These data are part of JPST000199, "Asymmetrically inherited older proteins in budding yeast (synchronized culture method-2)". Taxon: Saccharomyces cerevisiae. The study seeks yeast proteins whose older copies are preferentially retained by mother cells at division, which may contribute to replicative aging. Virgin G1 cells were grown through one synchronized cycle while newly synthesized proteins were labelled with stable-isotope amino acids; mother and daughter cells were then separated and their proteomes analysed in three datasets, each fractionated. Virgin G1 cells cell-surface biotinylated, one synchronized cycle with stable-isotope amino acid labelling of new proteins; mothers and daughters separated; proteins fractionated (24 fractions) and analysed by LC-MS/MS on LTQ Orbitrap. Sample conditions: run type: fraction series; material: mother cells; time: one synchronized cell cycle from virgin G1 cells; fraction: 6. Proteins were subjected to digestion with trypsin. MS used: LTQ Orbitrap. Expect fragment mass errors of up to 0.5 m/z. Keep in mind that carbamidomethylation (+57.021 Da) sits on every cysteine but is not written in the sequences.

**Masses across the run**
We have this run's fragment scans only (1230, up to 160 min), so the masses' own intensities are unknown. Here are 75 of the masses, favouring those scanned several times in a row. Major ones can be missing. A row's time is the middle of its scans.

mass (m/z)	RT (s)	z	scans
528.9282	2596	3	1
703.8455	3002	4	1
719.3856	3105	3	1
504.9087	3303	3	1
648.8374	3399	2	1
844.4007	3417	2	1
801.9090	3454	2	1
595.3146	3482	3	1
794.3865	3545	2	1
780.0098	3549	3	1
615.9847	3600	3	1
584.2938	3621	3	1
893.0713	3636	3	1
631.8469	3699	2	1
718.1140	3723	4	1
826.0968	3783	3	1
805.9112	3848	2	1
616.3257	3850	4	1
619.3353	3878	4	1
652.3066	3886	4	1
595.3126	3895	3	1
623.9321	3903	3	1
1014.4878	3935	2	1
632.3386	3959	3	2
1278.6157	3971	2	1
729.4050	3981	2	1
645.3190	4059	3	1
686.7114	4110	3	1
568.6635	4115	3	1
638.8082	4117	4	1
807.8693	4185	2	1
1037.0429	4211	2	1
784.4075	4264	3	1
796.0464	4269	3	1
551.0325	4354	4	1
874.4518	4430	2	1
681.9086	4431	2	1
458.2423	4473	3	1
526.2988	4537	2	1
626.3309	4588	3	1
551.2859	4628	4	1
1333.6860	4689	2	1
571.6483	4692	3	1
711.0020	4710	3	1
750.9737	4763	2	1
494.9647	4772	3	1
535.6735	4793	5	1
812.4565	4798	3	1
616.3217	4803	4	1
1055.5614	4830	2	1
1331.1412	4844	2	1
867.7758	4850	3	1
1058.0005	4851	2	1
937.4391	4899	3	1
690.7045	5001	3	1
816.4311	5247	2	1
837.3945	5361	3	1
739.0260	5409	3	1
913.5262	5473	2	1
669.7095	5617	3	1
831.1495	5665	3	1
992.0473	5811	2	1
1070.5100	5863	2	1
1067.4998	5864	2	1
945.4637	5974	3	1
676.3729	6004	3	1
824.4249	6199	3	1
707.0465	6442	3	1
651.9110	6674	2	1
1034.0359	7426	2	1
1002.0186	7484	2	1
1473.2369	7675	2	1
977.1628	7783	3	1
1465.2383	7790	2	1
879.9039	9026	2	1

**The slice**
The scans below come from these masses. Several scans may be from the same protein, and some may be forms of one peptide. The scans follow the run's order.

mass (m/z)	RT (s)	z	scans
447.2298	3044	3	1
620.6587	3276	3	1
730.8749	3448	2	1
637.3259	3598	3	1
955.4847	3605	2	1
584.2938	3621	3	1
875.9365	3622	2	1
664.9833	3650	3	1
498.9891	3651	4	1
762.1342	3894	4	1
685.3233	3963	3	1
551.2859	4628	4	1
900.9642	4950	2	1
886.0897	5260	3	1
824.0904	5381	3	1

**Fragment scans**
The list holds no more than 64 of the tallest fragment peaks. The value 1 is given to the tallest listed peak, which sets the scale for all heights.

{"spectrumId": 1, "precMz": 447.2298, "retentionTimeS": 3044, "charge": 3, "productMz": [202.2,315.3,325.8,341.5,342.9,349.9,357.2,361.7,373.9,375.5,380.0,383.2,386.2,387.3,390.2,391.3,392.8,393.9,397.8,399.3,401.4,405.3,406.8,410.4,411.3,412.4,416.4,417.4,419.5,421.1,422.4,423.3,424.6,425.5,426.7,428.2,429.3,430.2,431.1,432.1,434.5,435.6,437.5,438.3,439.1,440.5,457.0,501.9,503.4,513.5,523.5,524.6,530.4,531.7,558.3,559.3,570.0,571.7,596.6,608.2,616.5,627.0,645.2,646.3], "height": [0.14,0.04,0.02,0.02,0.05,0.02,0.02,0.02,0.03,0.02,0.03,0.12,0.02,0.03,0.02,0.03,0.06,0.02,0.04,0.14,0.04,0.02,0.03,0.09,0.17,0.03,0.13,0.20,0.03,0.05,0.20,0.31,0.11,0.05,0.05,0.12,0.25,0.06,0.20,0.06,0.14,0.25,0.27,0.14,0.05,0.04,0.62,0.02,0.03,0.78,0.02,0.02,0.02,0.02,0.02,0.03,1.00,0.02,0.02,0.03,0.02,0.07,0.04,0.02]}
Candidates, best first:
- SNIIDEETYKK	98%
Source protein: General negative regulator of transcription subunit 4 (MOT2, P34909)
Assigned peaks:
- 399.3: y6^2+
- 457.0: y7^2+
- 513.5: y8^2+
- 570.0: y9^2+
- 202.2: b2
- 315.3: b3
- 428.2: b4
- 410.4: b4-H2O
- 411.3: b4-NH3
- 412.4: b4-NH3 iso1

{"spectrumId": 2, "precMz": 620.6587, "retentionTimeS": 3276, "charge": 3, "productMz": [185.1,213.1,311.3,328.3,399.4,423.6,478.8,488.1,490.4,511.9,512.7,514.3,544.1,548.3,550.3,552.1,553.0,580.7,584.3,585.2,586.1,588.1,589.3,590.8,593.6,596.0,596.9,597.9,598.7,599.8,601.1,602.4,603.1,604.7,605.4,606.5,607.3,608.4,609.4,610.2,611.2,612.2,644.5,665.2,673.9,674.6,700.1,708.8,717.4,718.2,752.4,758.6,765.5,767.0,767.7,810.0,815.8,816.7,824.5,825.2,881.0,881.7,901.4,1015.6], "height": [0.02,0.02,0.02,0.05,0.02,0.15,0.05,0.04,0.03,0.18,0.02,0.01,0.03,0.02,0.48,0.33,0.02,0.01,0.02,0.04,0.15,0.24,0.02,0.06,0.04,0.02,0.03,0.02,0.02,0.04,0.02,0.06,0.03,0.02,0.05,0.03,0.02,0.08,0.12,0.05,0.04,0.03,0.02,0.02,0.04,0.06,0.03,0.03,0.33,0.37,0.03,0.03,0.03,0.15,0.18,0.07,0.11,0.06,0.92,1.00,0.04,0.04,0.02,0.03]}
Candidates, best first:
- VIDVSEDKEAQRPAFR	99%
Source protein: [Pyruvate dehydrogenase [acetyl-transferring]]-phosphatase 1, mitochondrial (PTC5, Q12511)
Assigned peaks:
- 490.4: y4
- 423.6: y7^2+
- 552.1: y9^2+
- 609.4: y10^2+
- 673.9: y11^2+
- 717.4: y12^2+
- 767.0: y13^2+
- 511.9: y13^3+
- 824.5: y14^2+
- 550.3: y14^3+
- 881.0: y15^2+
- 588.1: y15^3+
- 328.3: b3
- 1015.6: b9
- 815.8: y14-H2O^2+ or y14-NH3^2+

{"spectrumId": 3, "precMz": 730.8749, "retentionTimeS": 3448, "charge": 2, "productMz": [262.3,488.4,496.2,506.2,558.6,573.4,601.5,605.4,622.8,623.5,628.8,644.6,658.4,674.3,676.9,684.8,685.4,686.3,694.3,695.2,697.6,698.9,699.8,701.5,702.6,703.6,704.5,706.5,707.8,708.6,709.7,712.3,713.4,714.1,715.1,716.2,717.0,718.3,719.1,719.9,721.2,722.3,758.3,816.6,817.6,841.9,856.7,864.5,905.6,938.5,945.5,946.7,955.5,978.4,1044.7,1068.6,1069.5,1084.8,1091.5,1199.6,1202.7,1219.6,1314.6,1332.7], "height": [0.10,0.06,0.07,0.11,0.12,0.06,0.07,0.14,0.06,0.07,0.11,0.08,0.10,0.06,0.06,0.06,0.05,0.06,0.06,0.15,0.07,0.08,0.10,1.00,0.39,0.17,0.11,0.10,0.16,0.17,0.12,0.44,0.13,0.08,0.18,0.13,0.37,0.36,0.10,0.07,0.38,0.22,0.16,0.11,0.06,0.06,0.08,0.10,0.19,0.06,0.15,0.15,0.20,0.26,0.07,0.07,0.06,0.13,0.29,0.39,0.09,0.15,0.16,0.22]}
Candidates, best first:
- KLQINCVVEDDK	99%
Source protein: Elongation factor 1-beta (EFB1, P32471)
Assigned peaks:
- 506.2: y4
- 605.4: y5
- 864.5: y7
- 978.4: y8
- 1091.5: y9
- 1219.6: y10
- 1332.7: y11
- 955.5: b8
- 1199.6: b10
- 1314.6: b11
- 686.3: y6-H2O
- 601.5: y10-H2O^2+
- 938.5: b8-NH3

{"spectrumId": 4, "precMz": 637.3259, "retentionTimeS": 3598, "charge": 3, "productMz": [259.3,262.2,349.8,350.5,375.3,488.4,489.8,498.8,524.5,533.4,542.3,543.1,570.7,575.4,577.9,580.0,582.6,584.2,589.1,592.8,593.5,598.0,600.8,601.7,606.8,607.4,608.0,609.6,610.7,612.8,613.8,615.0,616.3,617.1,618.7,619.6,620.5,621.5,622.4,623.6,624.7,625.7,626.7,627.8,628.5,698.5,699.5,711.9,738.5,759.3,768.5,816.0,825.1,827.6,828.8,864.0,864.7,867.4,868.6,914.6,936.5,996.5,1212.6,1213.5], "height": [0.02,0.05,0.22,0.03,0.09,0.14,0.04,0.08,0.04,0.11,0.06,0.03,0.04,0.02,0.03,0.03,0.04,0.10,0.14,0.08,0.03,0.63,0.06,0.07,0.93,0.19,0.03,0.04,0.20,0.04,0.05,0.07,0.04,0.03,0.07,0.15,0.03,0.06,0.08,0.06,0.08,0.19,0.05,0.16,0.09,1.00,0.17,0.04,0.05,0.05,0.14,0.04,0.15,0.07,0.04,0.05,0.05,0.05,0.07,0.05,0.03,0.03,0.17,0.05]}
Candidates, best first:
- TQAHNSVEESEPIIISR	99%
Source protein: Arrestin-related trafficking adapter 3 (ALY2, P47029)
Assigned peaks:
- 262.2: y2
- 375.3: y3
- 488.4: y4
- 698.5: y6
- 349.8: y6^2+
- 827.6: y7
- 914.6: y8
- 738.5: b7
- 867.4: b8
- 996.5: b9
- 498.8: b9^2+
- 542.3: b10^2+
- 1212.6: b11
- 606.8: b11^2+
- 711.9: b13^2+
- 768.5: b14^2+
- 825.1: b15^2+
- 868.6: b16^2+
- 622.4: b6-NH3
- 533.4: b10-H2O^2+
- 598.0: b11-H2O^2+ or y16-H2O^3+
- 699.5: y6 iso1
- 1213.5: b11 iso1

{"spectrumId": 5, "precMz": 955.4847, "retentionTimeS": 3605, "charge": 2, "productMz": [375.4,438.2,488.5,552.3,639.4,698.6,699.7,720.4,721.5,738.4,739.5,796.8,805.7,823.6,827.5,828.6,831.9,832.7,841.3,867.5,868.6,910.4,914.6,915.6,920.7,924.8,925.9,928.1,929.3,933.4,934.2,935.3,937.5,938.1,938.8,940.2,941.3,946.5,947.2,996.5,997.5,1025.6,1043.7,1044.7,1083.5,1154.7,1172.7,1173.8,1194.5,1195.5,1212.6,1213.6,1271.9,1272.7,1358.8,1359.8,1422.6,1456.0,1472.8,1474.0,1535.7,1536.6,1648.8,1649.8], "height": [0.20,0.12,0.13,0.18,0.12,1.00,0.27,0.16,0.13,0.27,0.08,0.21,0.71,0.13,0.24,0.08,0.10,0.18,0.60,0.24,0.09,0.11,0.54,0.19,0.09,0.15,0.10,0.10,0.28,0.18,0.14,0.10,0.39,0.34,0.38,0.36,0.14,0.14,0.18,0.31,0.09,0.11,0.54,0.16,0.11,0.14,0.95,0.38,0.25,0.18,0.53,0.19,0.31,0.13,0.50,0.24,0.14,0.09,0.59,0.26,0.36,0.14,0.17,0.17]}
Same neutral mass as scan 4, at another charge and at about the same time. Recurring here: scan 4's b8, b9, b11, y3, y4, y6, y7 and y8.
Candidates, best first:
- TQAHNSVEESEPIIISR	99%
Source protein: Arrestin-related trafficking adapter 3 (ALY2, P47029)
Assigned peaks:
- 375.4: y3
- 488.5: y4
- 698.6: y6
- 827.5: y7
- 914.6: y8
- 1043.7: y9
- 1172.7: y10
- 1271.9: y11
- 1358.8: y12
- 1472.8: y13
- 805.7: y14^2+
- 841.3: y15^2+
- 438.2: b4
- 552.3: b5
- 639.4: b6
- 738.4: b7
- 867.5: b8
- 996.5: b9
- 1083.5: b10
- 1212.6: b11
- 1422.6: b13
- 1535.7: b14
- 1648.8: b15
- 1025.6: y9-H2O
- 1154.7: y10-H2O
- 720.4: b7-H2O
- 1194.5: b11-H2O
- 946.5: precursor-H2O^2+
- 699.7: y6 iso1
- 739.5: b7 iso1
- 828.6: y7 iso1
- 868.6: b8 iso1
- 915.6: y8 iso1
- 997.5: b9 iso1
- 1044.7: y9 iso1
- 1173.8: y10 iso1
- 1195.5: b11-H2O iso1
- 1213.6: b11 iso1
- 1272.7: y11 iso1
- 1359.8: y12 iso1
- 1474.0: y13 iso1
- 1536.6: b14 iso1
- 1649.8: b15 iso1

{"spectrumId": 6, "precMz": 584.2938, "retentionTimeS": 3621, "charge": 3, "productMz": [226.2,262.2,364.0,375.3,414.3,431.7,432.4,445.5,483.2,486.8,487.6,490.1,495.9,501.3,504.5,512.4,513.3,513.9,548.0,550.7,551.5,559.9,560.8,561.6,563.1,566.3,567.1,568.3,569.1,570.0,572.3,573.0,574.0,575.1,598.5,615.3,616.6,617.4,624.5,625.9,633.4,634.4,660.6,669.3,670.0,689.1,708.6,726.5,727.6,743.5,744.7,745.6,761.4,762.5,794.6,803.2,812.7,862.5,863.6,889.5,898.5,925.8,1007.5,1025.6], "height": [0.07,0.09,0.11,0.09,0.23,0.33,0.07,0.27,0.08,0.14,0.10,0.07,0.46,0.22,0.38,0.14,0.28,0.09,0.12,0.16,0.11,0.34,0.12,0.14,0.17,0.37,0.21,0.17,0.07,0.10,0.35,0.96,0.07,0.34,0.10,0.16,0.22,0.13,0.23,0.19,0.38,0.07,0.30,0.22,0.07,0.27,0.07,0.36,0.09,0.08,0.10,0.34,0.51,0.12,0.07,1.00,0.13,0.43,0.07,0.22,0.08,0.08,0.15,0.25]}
Candidates, best first:
- KWVSPQYTQEEIDK	99%
Source protein: Apurinic-apyrimidinic endonuclease 1 (APN1, P22936)
Assigned peaks:
- 262.2: y2
- 375.3: y3
- 633.4: y5
- 761.4: y6
- 862.5: y7
- 431.7: y7^2+
- 1025.6: y8
- 513.3: y8^2+
- 625.9: y10^2+
- 669.3: y11^2+
- 414.3: b3
- 501.3: b4
- 598.5: b5
- 726.5: b6
- 364.0: b6^2+
- 889.5: b7
- 445.5: b7^2+
- 495.9: b8^2+
- 559.9: b9^2+
- 624.5: b10^2+
- 689.1: b11^2+
- 745.6: b12^2+
- 803.2: b13^2+
- 743.5: y6-H2O
- 1007.5: y8-H2O
- 708.6: b6-H2O
- 486.8: b8-H2O^2+
- 504.5: y4 or y8-H2O^2+
- 615.3: y5-H2O or b10-H2O^2+
- 634.4: y5 iso1
- 727.6: b6 iso1
- 762.5: y6 iso1
- 863.6: y7 iso1

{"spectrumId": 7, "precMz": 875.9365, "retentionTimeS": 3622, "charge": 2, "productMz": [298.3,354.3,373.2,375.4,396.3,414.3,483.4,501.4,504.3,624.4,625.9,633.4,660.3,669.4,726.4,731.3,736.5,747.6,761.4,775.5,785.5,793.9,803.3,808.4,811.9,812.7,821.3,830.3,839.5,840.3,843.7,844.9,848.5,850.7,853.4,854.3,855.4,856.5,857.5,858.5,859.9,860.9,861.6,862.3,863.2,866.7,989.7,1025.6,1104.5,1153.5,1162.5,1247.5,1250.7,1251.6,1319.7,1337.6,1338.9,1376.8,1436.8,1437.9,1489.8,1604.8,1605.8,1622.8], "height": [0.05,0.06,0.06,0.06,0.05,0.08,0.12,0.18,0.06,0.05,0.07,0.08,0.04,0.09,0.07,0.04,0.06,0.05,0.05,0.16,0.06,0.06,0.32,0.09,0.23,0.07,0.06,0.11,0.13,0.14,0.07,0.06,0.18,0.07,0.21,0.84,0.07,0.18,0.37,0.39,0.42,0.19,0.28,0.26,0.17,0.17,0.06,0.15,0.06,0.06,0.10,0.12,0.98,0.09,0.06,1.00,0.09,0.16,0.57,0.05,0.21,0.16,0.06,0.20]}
Same neutral mass as scan 6, in a different charge state and at about the same time. Recurring here: scan 6's b6, b10^2+, y3, y5, y6, y8, y10^2+ and y11^2+.
Candidates, best first:
- KWVSPQYTQEEIDK	99%
Source protein: Apurinic-apyrimidinic endonuclease 1 (APN1, P22936)
Assigned peaks:
- 375.4: y3
- 504.3: y4
- 633.4: y5
- 761.4: y6
- 1025.6: y8
- 1153.5: y9
- 1250.7: y10
- 625.9: y10^2+
- 1337.6: y11
- 669.4: y11^2+
- 1436.8: y12
- 1622.8: y13
- 811.9: y13^2+
- 414.3: b3
- 501.4: b4
- 726.4: b6
- 624.4: b10^2+
- 1376.8: b11
- 1489.8: b12
- 1604.8: b13
- 1319.7: y11-H2O
- 298.3: b2-NH3
- 396.3: b3-H2O
- 483.4: b4-H2O
- 861.6: a7
- 803.3: b13^2+ or y13-H2O^2+
- 1251.6: y10 iso1
- 1437.9: y12 iso1

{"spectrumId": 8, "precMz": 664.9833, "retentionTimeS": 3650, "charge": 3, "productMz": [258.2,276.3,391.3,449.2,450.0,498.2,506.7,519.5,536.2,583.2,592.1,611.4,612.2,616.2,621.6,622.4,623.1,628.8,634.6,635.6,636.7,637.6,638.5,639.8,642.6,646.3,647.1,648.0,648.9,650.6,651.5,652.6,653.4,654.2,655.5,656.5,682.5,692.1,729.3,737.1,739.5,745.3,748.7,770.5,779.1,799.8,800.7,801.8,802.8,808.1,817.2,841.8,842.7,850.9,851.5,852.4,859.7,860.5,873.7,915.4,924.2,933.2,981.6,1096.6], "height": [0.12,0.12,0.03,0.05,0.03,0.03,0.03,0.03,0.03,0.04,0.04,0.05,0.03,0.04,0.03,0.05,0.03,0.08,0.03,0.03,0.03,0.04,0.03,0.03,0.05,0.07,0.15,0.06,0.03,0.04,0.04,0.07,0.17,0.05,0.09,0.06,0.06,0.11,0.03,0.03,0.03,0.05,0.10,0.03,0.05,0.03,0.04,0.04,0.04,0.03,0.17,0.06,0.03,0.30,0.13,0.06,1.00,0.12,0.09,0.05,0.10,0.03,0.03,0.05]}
Candidates, best first:
- CSIHLAGLEDSQYKDEK	99%
Source protein: Protein arginine N-methyltransferase 1 (HMT1, P38074)
Assigned peaks:
- 276.3: y2
- 391.3: y3
- 519.5: y4
- 692.1: y12^2+
- 748.7: y13^2+
- 817.2: y14^2+
- 873.7: y15^2+
- 611.4: b5
- 739.5: b7
- 981.6: b9
- 1096.6: b10
- 859.7: b15^2+
- 924.2: b16^2+
- 258.2: y2-H2O
- 850.9: b15-H2O^2+ or b15-NH3^2+

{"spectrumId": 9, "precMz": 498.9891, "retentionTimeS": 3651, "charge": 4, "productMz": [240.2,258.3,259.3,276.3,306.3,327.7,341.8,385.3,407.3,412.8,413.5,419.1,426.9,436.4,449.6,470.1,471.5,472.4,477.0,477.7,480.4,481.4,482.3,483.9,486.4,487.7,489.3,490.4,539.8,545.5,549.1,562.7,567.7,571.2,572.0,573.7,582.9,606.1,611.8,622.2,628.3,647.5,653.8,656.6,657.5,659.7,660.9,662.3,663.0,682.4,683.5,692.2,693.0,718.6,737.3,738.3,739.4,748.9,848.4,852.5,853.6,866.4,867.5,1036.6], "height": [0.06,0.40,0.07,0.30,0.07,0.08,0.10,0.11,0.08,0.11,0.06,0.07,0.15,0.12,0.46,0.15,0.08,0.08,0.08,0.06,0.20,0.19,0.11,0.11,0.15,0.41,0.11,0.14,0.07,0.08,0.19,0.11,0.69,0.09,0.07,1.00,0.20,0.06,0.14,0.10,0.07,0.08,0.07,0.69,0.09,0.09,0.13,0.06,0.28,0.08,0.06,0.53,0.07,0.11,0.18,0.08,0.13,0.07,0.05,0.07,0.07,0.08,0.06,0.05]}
The same neutral mass as scan 8, in a different charge state and at about the same time. Shared peaks include that scan's b7, y2 and y12^2+.
Candidates, best first:
- CSIHLAGLEDSQYKDEK	99%
Source protein: Protein arginine N-methyltransferase 1 (HMT1, P38074)
Assigned peaks:
- 276.3: y2
- 449.6: y7^2+
- 571.2: y9^2+
- 692.2: y12^2+
- 582.9: y15^3+
- 611.8: y16^3+
- 306.3: b5^2+
- 739.4: b7
- 852.5: b8
- 426.9: b8^2+
- 549.1: b10^2+
- 573.7: b15^3+
- 341.8: b6^2+ or y5^2+
- 656.6: y11^2+ or b12^2+

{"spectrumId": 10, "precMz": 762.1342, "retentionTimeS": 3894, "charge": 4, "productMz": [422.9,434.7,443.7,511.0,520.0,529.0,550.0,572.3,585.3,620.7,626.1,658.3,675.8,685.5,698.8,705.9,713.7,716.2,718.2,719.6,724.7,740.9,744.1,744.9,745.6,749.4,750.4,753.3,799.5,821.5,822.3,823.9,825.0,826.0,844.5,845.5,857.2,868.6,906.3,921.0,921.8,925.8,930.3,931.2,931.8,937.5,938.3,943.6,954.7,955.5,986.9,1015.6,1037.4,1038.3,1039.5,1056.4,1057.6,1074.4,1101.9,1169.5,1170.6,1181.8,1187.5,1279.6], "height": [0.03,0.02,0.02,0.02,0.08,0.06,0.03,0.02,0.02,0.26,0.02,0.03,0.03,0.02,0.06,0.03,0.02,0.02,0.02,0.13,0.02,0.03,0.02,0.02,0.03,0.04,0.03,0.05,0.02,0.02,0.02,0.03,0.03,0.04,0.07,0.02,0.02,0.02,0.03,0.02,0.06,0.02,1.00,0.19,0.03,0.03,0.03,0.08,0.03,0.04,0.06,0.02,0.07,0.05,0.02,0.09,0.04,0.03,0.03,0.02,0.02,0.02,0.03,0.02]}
Candidates, best first:
- SPSGNEINSSTIPDNHPVLNKPALESEAK	99%
Source protein: Pre-tRNA-processing protein PTA1 (PTA1, Q01329)
Assigned peaks:
- 844.5: y8
- 930.3: y17^2+
- 620.7: y17^3+
- 799.5: b8
- 1074.4: b11
- 1187.5: b12
- 826.0: b16^2+
- 1056.4: b11-H2O
- 1169.5: b12-H2O
- 845.5: y8 iso1
- 1057.6: b11-H2O iso1

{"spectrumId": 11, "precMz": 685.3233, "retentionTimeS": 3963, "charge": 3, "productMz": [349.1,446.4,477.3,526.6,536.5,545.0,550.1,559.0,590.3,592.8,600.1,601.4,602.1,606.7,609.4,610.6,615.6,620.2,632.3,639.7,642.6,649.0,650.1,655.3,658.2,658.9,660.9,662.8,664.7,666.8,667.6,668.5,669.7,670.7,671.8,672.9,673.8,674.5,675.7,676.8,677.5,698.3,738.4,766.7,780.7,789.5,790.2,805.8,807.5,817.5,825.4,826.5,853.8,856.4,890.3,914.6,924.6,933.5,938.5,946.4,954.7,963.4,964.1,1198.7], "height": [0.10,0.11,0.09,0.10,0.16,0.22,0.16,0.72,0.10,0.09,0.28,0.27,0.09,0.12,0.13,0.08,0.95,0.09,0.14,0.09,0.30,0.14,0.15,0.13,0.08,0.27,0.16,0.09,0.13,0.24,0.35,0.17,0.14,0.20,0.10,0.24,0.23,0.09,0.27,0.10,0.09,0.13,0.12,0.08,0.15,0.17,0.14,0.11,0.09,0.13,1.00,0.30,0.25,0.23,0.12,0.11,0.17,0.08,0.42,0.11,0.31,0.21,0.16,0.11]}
Candidates, best first:
- KVTDHDCPYISESVFEK	99%
Source protein: tRNA (guanosine(18)-2'-O)-methyltransferase (TRM3, Q07527)
Assigned peaks:
- 609.4: y5
- 738.4: y6
- 825.4: y7
- 938.5: y8
- 1198.7: y10
- 600.1: y10^2+
- 805.8: y13^2+
- 963.4: y16^2+
- 642.6: y16^3+
- 856.4: b7
- 477.3: b8^2+
- 559.0: b9^2+
- 615.6: b10^2+
- 658.9: b11^2+
- 890.3: b15^2+
- 954.7: b16^2+
- 807.5: b14-H2O^2+ or y7-H2O
- 826.5: y7 iso1

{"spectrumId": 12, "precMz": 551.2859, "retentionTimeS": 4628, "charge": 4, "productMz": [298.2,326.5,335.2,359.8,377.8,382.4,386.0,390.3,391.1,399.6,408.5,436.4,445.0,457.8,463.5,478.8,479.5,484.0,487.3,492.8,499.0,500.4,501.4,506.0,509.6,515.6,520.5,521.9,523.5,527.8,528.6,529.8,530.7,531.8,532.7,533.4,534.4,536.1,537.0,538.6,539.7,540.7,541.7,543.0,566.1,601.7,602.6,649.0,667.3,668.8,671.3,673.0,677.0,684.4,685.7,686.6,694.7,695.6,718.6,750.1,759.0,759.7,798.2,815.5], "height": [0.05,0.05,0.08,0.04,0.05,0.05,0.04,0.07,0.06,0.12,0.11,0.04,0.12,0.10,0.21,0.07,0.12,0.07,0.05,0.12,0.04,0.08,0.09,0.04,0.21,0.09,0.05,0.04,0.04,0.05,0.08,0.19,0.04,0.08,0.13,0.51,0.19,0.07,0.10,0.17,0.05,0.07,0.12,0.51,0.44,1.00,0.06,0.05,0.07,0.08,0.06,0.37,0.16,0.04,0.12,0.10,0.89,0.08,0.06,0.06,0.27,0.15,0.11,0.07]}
Candidates, best first:
- WKNEQEWAIEGISIENKK	99%
Source protein: Probable alpha-1,6-mannosyltransferase MNN10 (MNN10, P50108)
Assigned peaks:
- 718.6: y6
- 445.0: y8^2+
- 509.6: y9^2+
- 566.1: y10^2+
- 601.7: y11^2+
- 694.7: y12^2+
- 463.5: y12^3+
- 759.0: y13^2+
- 673.0: y17^3+
- 408.5: b6^2+
- 537.0: b8^2+
- 501.4: b7^2+ or y4-NH3

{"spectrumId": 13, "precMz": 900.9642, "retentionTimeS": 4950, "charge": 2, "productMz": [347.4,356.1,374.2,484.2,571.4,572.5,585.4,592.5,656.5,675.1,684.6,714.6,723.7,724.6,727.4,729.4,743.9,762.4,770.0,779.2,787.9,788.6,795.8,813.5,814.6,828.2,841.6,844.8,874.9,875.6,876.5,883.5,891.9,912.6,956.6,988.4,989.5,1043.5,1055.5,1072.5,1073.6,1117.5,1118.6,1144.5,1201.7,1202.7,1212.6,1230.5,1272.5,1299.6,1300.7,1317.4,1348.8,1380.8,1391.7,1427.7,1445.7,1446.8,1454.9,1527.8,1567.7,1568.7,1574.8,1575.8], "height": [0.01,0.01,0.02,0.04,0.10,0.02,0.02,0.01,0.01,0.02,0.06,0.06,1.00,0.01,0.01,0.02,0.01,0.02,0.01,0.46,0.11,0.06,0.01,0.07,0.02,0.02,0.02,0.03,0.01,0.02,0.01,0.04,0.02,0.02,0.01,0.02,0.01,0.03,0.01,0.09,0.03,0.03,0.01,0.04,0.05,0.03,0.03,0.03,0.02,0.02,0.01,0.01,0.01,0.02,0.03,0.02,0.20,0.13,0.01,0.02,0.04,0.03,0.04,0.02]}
Candidates, best first:
- IIEPFECVEISHISK	99%
Source protein: 26S proteasome regulatory subunit RPN6 (RPN6, Q12377)
Assigned peaks:
- 484.2: y4
- 571.4: y5
- 684.6: y6
- 813.5: y7
- 1072.5: y9
- 1201.7: y10
- 675.1: y11^2+
- 1445.7: y12
- 723.7: y12^2+
- 1574.8: y13
- 787.9: y13^2+
- 1117.5: b9
- 1230.5: b10
- 1567.7: b13
- 828.2: b14^2+
- 714.6: y12-H2O^2+
- 779.2: y13-H2O^2+
- 1212.6: b10-H2O
- 891.9: precursor-H2O^2+
- 572.5: y5 iso1
- 814.6: y7 iso1
- 1073.6: y9 iso1
- 1118.6: b9 iso1
- 1446.8: y12 iso1
- 1568.7: b13 iso1
- 1575.8: y13 iso1

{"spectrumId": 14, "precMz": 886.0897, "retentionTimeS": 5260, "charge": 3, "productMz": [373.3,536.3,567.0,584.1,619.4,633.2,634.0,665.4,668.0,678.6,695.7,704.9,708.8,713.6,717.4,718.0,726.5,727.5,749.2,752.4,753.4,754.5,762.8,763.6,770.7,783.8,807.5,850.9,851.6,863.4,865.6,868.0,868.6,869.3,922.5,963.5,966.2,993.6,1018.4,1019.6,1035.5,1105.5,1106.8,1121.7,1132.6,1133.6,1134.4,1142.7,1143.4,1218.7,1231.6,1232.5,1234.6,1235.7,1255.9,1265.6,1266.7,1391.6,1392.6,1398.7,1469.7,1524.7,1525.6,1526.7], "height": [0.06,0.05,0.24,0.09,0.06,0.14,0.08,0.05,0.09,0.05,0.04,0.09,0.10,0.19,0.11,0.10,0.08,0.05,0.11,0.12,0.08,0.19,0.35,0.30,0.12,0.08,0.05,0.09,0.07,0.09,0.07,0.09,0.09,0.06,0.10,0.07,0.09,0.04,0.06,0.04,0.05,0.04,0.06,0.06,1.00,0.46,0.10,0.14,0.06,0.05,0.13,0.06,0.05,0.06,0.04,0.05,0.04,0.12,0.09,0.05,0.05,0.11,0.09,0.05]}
Candidates, best first:
- APFCIHPATGNVCVPIDESFAPEK	99%
Source protein: DNA primase small subunit (PRI1, P10363)
Assigned peaks:
- 373.3: y3
- 807.5: y7
- 922.5: y8
- 1035.5: y9
- 1132.6: y10
- 567.0: y10^2+
- 1231.6: y11
- 1391.6: y12
- 966.2: y18^2+
- 726.5: b6
- 584.1: b11^2+
- 1265.6: b12
- 633.2: b12^2+
- 713.6: b13^2+
- 1524.7: b14
- 762.8: b14^2+
- 868.0: b16^2+
- 1142.7: b21^2+
- 1255.9: b23^2+
- 1018.4: y9-NH3
- 1235.7: y22-H2O^2+
- 1019.6: y9-NH3 iso1
- 1133.6: y10 iso1
- 1232.5: y11 iso1
- 1266.7: b12 iso1
- 1392.6: y12 iso1
- 1525.6: b14 iso1

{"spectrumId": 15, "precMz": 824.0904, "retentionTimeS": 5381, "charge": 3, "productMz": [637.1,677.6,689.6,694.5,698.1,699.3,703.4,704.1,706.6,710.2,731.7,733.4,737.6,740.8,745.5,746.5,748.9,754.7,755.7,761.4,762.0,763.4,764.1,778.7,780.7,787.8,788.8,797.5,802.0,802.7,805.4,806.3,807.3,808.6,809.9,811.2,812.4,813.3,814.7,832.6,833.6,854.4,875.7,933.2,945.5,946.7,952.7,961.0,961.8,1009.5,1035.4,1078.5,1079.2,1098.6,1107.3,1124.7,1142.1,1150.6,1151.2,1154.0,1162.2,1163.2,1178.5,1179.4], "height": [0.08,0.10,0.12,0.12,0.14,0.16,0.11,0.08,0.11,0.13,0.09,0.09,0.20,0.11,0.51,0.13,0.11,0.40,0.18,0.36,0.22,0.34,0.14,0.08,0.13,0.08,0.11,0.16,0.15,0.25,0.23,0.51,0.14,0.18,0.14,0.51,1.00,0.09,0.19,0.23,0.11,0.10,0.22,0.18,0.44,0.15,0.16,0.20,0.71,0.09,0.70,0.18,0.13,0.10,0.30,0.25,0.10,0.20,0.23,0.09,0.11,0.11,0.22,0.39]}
Candidates, best first:
- IGSGSFGDIYHGTNLISGEEVAIK[Label:13C(6)]	99%
Source protein: Casein kinase I homolog HRR25 (HRR25, P29295)
Assigned peaks:
- 694.5: y6
- 1178.5: y11
- 737.6: y14^2+
- 875.7: y16^2+
- 933.2: y17^2+
- 961.8: y18^2+
- 1035.4: y19^2+
- 1078.5: y20^2+
- 1107.3: y21^2+
- 1179.4: y23^2+
- 704.1: b14^2+
- 1150.6: y22^2+ or b23-H2O^2+

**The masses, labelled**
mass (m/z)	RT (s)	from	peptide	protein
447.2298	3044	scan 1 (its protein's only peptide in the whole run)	SNIIDEETYKK	MOT2 (rests on one peptide)
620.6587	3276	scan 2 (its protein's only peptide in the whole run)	VIDVSEDKEAQRPAFR	PTC5 (rests on one peptide)
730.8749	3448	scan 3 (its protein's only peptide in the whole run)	KLQINCVVEDDK	EFB1 (rests on one peptide)
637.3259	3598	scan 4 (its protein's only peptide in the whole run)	TQAHNSVEESEPIIISR	ALY2 (rests on one peptide)
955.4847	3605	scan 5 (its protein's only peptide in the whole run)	TQAHNSVEESEPIIISR	ALY2 (rests on one peptide)
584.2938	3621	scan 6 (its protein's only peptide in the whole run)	KWVSPQYTQEEIDK	APN1 (rests on one peptide)
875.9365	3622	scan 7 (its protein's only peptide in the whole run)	KWVSPQYTQEEIDK	APN1 (rests on one peptide)
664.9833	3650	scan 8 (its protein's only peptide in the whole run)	CSIHLAGLEDSQYKDEK	HMT1 (rests on one peptide)
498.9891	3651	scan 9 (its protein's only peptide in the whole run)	CSIHLAGLEDSQYKDEK	HMT1 (rests on one peptide)
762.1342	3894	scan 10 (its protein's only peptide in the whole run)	SPSGNEINSSTIPDNHPVLNKPALESEAK	PTA1 (rests on one peptide)
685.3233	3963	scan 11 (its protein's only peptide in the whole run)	KVTDHDCPYISESVFEK	TRM3 (rests on one peptide)
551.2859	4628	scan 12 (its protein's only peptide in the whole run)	WKNEQEWAIEGISIENKK	MNN10 (rests on one peptide)
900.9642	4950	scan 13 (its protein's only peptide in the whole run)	IIEPFECVEISHISK	RPN6 (rests on one peptide)
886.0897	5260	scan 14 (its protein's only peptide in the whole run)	APFCIHPATGNVCVPIDESFAPEK	PRI1 (rests on one peptide)
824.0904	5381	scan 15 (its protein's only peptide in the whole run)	IGSGSFGDIYHGTNLISGEEVAIK[Label:13C(6)]	HRR25 (rests on one peptide)